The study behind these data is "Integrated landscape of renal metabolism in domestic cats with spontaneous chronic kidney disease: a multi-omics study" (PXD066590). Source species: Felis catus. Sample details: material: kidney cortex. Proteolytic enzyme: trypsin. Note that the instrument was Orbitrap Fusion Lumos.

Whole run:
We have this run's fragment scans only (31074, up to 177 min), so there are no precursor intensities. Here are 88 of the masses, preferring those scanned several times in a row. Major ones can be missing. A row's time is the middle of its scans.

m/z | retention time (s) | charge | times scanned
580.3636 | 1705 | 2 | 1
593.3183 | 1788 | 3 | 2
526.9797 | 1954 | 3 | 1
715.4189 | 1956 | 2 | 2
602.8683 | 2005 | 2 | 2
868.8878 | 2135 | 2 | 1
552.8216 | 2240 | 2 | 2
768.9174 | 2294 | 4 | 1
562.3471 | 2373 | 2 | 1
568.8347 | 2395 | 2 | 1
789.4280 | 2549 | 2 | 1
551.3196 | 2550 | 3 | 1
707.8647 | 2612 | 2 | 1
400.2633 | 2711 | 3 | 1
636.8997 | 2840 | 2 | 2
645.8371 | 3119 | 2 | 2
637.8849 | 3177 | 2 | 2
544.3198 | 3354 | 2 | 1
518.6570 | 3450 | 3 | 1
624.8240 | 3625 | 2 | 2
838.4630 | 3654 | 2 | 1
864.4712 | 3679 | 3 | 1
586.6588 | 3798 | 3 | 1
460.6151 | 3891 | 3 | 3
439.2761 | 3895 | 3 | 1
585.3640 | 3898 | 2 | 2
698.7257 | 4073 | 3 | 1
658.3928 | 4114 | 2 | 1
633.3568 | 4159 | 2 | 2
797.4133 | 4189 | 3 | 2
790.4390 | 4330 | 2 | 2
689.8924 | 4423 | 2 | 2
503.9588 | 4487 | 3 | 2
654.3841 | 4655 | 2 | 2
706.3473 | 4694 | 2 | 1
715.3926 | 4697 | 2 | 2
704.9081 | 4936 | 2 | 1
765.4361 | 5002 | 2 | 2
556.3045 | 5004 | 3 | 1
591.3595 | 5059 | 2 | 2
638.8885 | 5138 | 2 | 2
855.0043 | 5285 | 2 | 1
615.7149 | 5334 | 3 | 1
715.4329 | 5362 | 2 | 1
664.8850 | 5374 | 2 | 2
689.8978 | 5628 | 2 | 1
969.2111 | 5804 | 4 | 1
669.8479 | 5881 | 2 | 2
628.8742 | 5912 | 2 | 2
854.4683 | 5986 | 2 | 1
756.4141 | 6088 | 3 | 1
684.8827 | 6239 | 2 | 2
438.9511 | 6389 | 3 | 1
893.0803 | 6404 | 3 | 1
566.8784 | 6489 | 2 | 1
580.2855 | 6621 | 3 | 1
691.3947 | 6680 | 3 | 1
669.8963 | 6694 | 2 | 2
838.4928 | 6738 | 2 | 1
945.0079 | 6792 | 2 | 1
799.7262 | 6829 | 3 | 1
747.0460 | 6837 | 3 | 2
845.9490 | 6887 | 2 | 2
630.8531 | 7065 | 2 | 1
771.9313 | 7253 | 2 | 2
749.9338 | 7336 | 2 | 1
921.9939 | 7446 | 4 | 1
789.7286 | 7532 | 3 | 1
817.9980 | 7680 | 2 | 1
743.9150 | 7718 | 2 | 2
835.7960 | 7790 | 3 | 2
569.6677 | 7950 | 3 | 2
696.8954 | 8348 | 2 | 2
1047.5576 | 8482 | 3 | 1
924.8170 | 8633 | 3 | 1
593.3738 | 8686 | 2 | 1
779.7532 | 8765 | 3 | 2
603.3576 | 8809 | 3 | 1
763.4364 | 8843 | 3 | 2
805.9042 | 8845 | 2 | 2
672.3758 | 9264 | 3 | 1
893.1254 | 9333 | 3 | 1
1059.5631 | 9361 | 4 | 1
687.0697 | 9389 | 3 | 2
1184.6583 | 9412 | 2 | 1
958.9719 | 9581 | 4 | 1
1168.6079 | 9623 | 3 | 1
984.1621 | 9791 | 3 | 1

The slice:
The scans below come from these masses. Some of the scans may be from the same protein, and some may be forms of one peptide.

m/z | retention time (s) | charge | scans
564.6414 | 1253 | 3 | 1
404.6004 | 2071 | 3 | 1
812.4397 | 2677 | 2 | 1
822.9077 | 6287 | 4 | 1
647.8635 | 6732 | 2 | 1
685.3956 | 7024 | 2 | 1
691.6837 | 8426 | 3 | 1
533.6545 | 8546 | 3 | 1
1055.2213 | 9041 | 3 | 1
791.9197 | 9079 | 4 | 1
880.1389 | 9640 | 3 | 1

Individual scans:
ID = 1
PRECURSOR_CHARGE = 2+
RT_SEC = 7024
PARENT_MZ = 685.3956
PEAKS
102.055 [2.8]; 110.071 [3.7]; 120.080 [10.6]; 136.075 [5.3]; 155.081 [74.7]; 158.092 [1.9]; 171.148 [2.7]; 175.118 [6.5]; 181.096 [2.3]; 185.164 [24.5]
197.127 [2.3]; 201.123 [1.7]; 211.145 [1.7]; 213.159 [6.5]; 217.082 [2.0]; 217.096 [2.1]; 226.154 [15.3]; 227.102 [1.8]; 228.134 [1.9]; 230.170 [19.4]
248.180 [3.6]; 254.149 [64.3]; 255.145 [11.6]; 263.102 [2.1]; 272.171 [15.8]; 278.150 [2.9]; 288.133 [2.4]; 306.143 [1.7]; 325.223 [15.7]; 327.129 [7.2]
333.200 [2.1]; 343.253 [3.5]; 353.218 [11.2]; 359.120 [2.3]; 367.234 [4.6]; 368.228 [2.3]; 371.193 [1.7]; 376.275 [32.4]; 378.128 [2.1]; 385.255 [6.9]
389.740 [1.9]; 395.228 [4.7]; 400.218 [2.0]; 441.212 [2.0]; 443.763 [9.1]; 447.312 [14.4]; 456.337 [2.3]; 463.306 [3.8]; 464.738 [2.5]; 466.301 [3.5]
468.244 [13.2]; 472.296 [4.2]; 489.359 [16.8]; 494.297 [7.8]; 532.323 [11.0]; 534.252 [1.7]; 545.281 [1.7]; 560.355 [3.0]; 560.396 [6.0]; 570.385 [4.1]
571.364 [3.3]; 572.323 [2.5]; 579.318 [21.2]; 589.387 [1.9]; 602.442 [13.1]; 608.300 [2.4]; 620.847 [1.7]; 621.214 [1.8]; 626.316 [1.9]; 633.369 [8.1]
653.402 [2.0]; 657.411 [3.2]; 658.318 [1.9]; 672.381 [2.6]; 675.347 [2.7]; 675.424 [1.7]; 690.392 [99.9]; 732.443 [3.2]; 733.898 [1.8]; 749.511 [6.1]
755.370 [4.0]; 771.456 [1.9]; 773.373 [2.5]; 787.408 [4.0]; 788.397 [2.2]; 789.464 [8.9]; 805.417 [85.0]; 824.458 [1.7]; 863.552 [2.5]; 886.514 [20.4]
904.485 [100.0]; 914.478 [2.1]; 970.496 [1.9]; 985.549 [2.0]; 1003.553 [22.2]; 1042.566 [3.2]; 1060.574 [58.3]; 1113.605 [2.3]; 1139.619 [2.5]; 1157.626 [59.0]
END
Marked peaks:
175.118 y1
272.171 y2
385.255 y3
532.323 y4
633.369 y5
690.392 y6
805.417 y7
904.485 y8
1003.553 y9
1060.574 y10
1157.626 y11
579.318 y11++
213.159 b2
367.234 b4
466.301 b5
158.092 y1-NH3
255.145 y2-NH3
368.228 y3-NH3
672.381 y6-H2O
787.408 y7-H2O
788.397 y7-NH3
1042.566 y10-H2O
1139.619 y11-H2O
185.164 a2
155.081 int(PG)
197.127 int(VP)
211.145 int(LP)
254.149 int(VPG)
288.133 int(GTF-H2O)
306.143 int(GTF)
353.218 int(VPGV)
371.193 int(GVVD)
468.244 int(PGVVD)
120.080 immonium F
Assignment: IVPGVVDGTFLPR (firm)

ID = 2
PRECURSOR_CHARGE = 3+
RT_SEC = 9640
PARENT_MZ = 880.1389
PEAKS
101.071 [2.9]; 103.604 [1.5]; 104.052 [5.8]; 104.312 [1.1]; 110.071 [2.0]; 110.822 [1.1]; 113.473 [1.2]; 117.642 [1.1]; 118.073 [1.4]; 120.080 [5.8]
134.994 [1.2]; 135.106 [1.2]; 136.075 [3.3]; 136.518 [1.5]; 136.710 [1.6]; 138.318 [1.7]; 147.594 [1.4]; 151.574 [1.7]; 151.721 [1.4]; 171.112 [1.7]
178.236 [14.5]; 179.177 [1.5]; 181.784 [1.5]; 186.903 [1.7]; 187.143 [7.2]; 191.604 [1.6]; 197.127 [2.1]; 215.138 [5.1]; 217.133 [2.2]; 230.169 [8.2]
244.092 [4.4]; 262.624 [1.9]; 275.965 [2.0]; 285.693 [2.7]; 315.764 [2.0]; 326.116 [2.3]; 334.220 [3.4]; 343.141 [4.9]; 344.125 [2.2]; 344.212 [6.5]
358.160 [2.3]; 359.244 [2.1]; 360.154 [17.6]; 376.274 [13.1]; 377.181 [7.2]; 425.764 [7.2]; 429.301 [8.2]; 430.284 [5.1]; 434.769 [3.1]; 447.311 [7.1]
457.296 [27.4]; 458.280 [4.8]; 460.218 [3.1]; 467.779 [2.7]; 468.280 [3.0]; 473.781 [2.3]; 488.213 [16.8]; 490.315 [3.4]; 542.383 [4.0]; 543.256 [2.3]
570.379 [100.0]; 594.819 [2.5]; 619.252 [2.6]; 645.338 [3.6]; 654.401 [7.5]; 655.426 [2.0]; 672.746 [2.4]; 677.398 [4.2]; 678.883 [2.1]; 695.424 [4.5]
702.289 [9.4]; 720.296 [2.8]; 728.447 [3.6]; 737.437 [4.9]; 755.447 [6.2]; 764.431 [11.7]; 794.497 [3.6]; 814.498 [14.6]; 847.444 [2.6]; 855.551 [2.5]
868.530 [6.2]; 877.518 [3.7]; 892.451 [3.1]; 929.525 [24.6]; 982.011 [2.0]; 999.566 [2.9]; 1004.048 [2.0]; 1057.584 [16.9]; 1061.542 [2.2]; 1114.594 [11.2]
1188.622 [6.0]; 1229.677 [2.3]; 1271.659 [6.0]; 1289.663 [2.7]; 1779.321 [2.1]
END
Marked peaks:
376.274 y1
447.311 y2
677.398 y4
764.431 y5
877.518 y6
458.280 b2
654.401 b4
755.447 b5
868.530 b6
999.566 b7
1114.594 b8
359.244 y1-NH3
429.301 y2-H2O
737.437 b5-H2O
430.284 a2
101.071 immonium Q
104.052 immonium M
120.080 immonium F
230.169 intact tag
Assignment: [+229.1629]-DIPVTIMDVFDQSALSTEAK[+229.1629] (firm)

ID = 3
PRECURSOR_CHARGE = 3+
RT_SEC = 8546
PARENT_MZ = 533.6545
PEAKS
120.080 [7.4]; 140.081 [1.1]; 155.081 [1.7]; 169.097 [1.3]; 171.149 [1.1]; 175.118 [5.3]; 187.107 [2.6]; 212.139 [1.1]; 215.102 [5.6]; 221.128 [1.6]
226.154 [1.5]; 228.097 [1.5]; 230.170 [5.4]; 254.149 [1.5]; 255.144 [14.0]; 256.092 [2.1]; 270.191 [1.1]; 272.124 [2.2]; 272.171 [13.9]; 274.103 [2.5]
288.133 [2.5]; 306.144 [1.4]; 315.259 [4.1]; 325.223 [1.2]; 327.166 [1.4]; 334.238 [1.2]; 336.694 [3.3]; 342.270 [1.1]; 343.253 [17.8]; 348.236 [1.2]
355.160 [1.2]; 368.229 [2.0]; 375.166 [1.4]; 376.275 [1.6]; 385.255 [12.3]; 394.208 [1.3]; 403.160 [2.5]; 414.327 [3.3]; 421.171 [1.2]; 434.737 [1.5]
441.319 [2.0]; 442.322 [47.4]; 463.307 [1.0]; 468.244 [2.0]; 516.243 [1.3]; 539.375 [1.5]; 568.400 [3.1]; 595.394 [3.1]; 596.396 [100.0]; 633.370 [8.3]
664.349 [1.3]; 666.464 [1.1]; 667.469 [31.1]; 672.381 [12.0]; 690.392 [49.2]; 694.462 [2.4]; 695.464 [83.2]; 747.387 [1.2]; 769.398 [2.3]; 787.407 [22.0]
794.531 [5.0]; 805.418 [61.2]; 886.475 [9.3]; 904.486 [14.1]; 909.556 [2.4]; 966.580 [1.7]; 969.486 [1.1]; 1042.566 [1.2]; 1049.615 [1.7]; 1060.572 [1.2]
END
Against scan 1, this peptide measures about 229.17 Da heavier. Recurring here: scan 1's y1, y2, y3, y5, y6, y7, y8 and y10. Shifted by that mass: scan 1's b2 to 442.322, b4 to 596.396, b5 to 695.464.
Marked peaks:
175.118 y1
272.171 y2
385.255 y3
633.370 y5
690.392 y6
805.418 y7
904.486 y8
1060.572 y10
343.253 b1
442.322 b2
539.375 b3
596.396 b4
695.464 b5
794.531 b6
909.556 b7
966.580 b8
255.144 y2-NH3
368.229 y3-NH3
672.381 y6-H2O
336.694 y6-H2O++
787.407 y7-H2O
394.208 y7-H2O++
886.475 y8-H2O
1042.566 y10-H2O
1049.615 b9-H2O
315.259 a1
414.327 a2
568.400 a4
667.469 a5
155.081 int(PG)
187.107 int(VD-CO)
215.102 int(VD)
254.149 int(VPG)
256.092 int(DGT-H2O)
272.124 int(VDG)
274.103 int(DGT)
288.133 int(GTF-H2O)
306.144 int(GTF)
421.171 int(DGTF)
468.244 int(PGVVD)
120.080 immonium F
230.170 intact tag
Assignment: [+229.1629]-IVPGVVDGTFLPR (firm)

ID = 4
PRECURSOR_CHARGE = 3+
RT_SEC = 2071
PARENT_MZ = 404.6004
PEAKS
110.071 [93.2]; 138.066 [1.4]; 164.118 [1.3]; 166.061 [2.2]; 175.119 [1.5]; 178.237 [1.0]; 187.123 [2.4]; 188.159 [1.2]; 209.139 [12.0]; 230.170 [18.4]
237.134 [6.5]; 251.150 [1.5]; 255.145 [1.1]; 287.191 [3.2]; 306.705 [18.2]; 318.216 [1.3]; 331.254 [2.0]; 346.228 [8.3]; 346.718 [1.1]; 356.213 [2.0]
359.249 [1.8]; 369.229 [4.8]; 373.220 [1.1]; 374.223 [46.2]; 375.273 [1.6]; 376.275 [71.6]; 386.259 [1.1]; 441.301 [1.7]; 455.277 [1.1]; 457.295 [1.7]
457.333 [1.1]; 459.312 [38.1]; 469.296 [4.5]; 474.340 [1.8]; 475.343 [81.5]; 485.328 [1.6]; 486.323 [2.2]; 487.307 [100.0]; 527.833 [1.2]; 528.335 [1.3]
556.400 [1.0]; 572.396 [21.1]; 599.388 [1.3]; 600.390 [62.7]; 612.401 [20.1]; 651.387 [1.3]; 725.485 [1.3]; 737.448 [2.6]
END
Marked peaks:
376.275 y1
475.343 y2
612.401 y3
306.705 y3++
725.485 y4
287.191 b1
374.223 b2
487.307 b3
600.390 b4
737.448 b5
369.229 b5++
359.249 y1-NH3
457.333 y2-H2O
356.213 b2-H2O
469.296 b3-H2O
346.228 a2
459.312 a3
572.396 a4
209.139 int(HV-CO)
237.134 int(HV)
251.150 int(IH)
110.071 immonium H
230.170 intact tag
Assignment: [+229.1629]-GSLIHVK[+229.1629] (firm)

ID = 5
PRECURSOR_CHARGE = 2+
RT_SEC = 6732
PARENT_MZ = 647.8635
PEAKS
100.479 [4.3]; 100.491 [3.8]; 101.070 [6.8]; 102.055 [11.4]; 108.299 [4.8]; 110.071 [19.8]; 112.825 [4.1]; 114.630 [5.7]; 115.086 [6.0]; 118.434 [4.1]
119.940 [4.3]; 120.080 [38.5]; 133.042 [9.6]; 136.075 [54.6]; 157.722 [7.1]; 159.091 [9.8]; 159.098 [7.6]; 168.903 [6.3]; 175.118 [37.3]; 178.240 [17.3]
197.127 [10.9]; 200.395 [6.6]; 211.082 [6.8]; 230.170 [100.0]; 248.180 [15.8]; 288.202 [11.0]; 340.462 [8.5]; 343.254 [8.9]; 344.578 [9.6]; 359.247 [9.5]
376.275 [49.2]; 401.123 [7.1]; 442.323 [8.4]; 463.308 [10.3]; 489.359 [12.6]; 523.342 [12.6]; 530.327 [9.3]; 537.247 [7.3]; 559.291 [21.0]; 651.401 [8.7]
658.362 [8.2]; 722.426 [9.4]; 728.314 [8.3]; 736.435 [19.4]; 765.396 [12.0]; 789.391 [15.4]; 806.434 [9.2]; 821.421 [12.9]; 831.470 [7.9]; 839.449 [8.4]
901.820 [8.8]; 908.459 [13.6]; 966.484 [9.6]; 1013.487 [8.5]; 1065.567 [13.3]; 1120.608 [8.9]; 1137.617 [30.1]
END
Marked peaks:
175.118 y1
288.202 y2
736.435 y6
966.484 y8
559.291 b3
658.362 b4
821.421 b5
908.459 b6
1120.608 b8
136.075 immonium Y
230.170 intact tag
Assignment: [+229.1629]-VDDVYSVLR (firm)

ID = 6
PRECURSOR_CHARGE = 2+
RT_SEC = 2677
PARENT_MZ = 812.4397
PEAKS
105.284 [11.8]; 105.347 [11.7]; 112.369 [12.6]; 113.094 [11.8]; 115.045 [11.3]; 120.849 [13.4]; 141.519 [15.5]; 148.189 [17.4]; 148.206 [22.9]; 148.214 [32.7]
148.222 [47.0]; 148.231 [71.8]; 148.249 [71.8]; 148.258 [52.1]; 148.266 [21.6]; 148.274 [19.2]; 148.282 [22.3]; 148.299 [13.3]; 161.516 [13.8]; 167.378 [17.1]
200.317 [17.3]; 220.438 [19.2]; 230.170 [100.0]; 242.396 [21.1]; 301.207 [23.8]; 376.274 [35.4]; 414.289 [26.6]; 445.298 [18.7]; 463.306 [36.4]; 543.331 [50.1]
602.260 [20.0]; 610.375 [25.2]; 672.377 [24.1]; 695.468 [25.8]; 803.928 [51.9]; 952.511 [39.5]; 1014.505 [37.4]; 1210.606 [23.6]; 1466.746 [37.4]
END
Marked peaks:
376.274 y1
463.306 y2
610.375 y3
952.511 y6
301.207 b1
414.289 b2
543.331 b3
672.377 b4
1014.505 b7
445.298 y2-H2O
803.928 prec-NH3++
230.170 intact tag
Assignment: [+229.1629]-AIEENNNFSK[+229.1629] (good) / [+229.1629]-ALEENNNFSK[+229.1629] (speculative)
The I/L forms fit the peaks equally well.

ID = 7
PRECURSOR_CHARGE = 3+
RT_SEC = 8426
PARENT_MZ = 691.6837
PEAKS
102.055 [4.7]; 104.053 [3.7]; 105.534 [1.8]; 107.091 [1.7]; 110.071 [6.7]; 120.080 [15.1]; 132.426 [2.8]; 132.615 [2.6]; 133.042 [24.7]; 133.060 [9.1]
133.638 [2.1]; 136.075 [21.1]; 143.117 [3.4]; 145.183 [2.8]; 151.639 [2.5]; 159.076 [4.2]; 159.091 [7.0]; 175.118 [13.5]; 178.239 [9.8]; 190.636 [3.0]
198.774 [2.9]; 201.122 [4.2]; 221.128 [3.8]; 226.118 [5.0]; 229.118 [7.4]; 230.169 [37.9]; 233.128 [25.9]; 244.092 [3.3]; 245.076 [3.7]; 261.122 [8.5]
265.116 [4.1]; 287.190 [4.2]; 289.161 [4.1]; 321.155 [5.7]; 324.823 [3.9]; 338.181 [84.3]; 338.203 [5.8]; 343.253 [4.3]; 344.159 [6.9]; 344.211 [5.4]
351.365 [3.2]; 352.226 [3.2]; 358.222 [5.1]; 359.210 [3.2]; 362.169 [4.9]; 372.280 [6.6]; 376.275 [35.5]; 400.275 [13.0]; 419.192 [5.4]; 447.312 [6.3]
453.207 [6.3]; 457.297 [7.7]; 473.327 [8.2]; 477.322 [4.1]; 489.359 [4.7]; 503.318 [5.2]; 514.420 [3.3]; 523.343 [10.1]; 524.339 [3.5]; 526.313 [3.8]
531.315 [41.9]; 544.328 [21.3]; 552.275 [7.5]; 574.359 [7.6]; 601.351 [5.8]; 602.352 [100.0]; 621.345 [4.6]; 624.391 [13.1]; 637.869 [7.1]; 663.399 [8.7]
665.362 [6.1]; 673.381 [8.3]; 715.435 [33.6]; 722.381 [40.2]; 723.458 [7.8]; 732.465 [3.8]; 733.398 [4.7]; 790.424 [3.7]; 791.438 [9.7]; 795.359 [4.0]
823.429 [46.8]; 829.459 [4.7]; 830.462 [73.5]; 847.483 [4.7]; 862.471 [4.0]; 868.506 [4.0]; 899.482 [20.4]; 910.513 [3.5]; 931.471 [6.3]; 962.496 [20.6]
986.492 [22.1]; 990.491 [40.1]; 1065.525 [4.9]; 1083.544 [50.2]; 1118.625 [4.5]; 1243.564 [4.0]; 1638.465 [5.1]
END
Marked peaks:
175.118 y1
338.181 y2
453.207 y3
552.275 y4
665.362 y5
722.381 y6
823.429 y7
986.492 y8
1083.544 y9
1243.564 y10
287.190 b1
400.275 b2
531.315 b3
602.352 b4
715.435 b5
830.462 b6
990.491 b7
321.155 y2-NH3
1065.525 y9-H2O
372.280 a2
503.318 a3
574.359 a4
962.496 a7
159.076 int(TG)
201.122 int(ID-CO)
229.118 int(ID)
233.128 int(PY-CO)
261.122 int(PY)
265.116 int(YT)
344.159 int(PYT-H2O)
362.169 int(PYT)
419.192 int(PYTG)
104.053 immonium M
133.042 immonium C(cam)
136.075 immonium Y
230.169 intact tag
Assignment: [+229.1629]-GLMAIDC[+57.0215]PYTGIVDYR (firm)

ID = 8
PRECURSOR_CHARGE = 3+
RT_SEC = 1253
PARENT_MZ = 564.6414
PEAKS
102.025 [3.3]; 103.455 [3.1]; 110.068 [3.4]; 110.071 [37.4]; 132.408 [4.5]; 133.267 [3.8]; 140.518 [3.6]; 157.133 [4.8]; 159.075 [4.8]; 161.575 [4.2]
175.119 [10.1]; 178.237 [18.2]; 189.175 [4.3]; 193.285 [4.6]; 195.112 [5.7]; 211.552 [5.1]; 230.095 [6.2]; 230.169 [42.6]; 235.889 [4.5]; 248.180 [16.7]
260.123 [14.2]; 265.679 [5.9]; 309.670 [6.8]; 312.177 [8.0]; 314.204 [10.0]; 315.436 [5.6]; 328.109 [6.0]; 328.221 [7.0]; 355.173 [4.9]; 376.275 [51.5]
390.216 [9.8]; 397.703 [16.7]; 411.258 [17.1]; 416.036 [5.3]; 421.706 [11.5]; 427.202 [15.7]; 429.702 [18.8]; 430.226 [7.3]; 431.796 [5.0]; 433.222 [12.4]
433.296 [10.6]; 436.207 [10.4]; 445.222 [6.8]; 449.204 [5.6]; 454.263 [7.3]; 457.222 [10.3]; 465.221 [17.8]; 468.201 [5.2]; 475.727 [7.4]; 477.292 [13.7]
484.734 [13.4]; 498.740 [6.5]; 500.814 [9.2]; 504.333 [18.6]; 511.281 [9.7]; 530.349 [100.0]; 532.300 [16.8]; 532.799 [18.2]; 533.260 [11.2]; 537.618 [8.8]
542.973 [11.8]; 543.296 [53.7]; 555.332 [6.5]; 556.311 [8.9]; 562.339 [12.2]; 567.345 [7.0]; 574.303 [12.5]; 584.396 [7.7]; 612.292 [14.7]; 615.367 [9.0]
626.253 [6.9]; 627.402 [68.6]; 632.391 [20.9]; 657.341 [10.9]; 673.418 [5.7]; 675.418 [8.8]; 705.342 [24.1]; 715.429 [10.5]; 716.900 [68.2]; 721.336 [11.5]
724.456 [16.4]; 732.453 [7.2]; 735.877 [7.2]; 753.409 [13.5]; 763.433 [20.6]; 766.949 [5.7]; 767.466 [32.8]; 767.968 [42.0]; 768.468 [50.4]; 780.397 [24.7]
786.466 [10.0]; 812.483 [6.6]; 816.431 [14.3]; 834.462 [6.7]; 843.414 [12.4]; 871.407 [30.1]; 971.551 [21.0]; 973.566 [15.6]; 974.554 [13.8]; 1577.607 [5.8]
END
Marked peaks:
376.275 y1
433.296 y2
530.349 y3
265.679 y3++
627.402 y4
314.204 y4++
724.456 y5
411.258 y6++
716.900 y11++
159.075 b2
260.123 b3
871.407 b8
436.207 b8++
484.734 b9++
533.260 b10++
427.202 b8-H2O++
475.727 b9-H2O++
843.414 a8
612.292 int(PTRPC[+57.0215])
230.169 intact tag
Assignment: TGTPTRPC[+57.0215]PPPPGK[+229.1629] (firm)

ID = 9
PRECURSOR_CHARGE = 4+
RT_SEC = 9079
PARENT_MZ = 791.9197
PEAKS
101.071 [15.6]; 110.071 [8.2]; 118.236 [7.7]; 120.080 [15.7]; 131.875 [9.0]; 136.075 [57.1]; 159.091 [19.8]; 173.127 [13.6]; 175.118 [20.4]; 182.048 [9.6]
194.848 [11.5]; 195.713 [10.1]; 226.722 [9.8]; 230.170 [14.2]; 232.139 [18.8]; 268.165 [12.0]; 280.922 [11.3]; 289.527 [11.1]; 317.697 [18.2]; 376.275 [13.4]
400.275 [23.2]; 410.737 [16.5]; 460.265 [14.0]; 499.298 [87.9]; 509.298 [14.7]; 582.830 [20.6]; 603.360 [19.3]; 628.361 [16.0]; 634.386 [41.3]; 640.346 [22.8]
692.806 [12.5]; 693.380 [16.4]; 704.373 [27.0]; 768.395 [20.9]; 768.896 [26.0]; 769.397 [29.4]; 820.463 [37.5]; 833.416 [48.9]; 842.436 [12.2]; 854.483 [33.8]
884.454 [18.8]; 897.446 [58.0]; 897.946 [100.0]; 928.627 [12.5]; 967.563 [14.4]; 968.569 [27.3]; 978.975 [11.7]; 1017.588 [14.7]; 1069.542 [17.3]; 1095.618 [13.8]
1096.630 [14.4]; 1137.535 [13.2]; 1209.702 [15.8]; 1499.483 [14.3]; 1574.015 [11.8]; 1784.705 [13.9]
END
Marked peaks:
175.118 y1
232.139 y2
499.298 y5
854.483 y8
967.563 y9
1095.618 y10
400.275 b2
634.386 b4
317.697 b4++
820.463 b5
410.737 b5++
768.395 b11++
268.165 int(PAV)
101.071 immonium Q
110.071 immonium H
120.080 immonium F
136.075 immonium Y
159.091 immonium W
230.170 intact tag
768.896 b11++ iso1
769.397 b11++ iso2
968.569 y9 iso1
1096.630 y10 iso1
Assignment: [+229.1629]-GLPHWPVFDQEEQYLQLNLQPAVGR at M+1 (good) / [+229.1629]-GLPHWPVFDQ[+0.9840]EEQYLQLNLQPAVGR (speculative)
The 1 Da shift has two readings: isotope or deamidation.

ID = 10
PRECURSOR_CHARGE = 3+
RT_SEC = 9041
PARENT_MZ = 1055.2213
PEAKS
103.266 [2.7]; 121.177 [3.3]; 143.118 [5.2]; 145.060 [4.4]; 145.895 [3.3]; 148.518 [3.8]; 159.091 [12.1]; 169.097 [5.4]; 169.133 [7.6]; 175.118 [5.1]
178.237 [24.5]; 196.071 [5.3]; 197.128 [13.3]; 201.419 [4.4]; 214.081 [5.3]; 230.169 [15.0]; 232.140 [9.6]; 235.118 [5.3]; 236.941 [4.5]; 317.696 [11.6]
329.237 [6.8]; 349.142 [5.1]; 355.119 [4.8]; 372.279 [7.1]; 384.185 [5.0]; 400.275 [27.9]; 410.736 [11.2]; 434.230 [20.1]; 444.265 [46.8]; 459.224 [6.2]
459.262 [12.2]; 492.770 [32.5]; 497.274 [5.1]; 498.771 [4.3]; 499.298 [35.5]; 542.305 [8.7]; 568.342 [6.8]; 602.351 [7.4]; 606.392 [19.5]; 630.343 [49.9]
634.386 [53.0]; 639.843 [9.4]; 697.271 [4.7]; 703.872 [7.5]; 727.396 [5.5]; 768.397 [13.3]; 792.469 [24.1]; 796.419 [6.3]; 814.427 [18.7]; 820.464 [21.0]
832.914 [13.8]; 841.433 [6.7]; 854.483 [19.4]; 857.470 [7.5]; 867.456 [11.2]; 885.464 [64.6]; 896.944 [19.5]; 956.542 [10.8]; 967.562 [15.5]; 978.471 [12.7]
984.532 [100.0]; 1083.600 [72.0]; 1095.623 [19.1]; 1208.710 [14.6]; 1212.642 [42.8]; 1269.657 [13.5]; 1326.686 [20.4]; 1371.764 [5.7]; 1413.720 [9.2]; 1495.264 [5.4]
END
Marked peaks:
175.118 y1
232.140 y2
499.298 y5
854.483 y8
967.562 y9
1095.623 y10
1208.710 y11
1371.764 y12
400.275 b2
634.386 b4
317.696 b4++
820.464 b5
410.736 b5++
459.262 b6++
639.843 b9++
703.872 b10++
768.397 b11++
832.914 b12++
896.944 b13++
978.471 b14++
1495.264 b24++
372.279 a2
606.392 a4
792.469 a5
459.224 int(PVFD)
159.091 immonium W
230.169 intact tag
Assignment: [+229.1629]-GLPHWPVFDQEEQYLQLNLQPAVGR (firm)

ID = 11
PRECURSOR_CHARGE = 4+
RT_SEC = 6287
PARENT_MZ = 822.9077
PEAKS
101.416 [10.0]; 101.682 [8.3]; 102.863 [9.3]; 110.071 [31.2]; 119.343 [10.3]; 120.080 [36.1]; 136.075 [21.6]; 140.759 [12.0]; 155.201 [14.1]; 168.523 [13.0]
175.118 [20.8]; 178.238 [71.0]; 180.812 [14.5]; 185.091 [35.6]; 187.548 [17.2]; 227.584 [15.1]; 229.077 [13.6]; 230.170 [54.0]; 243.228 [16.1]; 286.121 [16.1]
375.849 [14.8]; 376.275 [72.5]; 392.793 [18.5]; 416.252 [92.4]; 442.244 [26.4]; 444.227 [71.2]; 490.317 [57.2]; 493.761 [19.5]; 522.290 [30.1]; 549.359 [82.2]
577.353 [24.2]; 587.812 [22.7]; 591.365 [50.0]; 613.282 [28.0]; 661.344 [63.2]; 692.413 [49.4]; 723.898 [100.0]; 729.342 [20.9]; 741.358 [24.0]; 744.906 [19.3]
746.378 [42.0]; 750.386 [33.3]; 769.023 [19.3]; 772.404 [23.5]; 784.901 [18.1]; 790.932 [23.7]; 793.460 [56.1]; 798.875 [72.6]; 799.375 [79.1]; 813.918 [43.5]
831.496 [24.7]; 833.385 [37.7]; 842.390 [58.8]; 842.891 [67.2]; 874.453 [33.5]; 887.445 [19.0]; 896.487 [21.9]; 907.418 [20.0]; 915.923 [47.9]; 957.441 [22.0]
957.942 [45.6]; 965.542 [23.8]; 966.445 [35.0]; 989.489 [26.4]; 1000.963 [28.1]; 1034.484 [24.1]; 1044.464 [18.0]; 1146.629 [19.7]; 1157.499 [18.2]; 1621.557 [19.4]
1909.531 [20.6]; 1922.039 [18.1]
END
Marked peaks:
376.275 y1
490.317 y2
591.365 y3
692.413 y4
793.460 y5
965.542 y7
831.496 b3
416.252 b3++
522.290 b5++
587.812 b6++
661.344 b7++
741.358 b8++
798.875 b9++
842.390 b10++
915.923 b11++
966.445 b12++
833.385 b10-H2O++
907.418 b11-NH3++
957.441 b12-H2O++
957.942 b12-NH3++
1000.963 b13-H2O++
120.080 immonium F
230.170 intact tag
799.375 b9++ iso1
842.891 b10++ iso1
Assignment: [+229.1629]-EK[+229.1629]DPDMFC[+57.0215]DSFTSTTTTATTTNK[+229.1629] at M+2 (firm)

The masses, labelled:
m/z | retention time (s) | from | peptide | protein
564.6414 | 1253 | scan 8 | TGTPTRPC[+57.0215]PPPPGK[+229.1629] | EPS15
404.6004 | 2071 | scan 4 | [+229.1629]-GSLIHVK[+229.1629] | CES2
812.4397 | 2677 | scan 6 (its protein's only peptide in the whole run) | [+229.1629]-AIEENNNFSK[+229.1629] | Stathmin (A0ABI8APU2) (rests on one peptide)
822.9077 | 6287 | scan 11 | [+229.1629]-EK[+229.1629]DPDMFC[+57.0215]DSFTSTTTTATTTNK[+229.1629] at M+2 | EPS15
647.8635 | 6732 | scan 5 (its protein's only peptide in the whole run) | [+229.1629]-VDDVYSVLR | CTDSP1 (rests on one peptide)
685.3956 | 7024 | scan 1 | IVPGVVDGTFLPR | CES2
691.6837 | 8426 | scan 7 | [+229.1629]-GLMAIDC[+57.0215]PYTGIVDYR | L2HGDH
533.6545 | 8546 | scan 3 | [+229.1629]-IVPGVVDGTFLPR | CES2
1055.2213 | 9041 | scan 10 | [+229.1629]-GLPHWPVFDQEEQYLQLNLQPAVGR | CES2
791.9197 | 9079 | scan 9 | [+229.1629]-GLPHWPVFDQEEQYLQLNLQPAVGR at M+1 | CES2
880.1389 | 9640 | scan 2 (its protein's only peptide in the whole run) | [+229.1629]-DIPVTIMDVFDQSALSTEAK[+229.1629] | SPG21 (rests on one peptide)

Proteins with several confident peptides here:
- Scans 1, 3, 4, 9 and 10: 3 peptides of Carboxylic ester hydrolase (CES2, A0ABI7W7D5). These scans cover residues 62-68, 328-340 and 521-545 of its 611 residues.
- Scans 8 and 11: 2 peptides of Epidermal growth factor receptor pathway substrate 15 (EPS15, A0ABI7YZM7). These scans cover residues 781-794 and 823-845 of its 905 residues.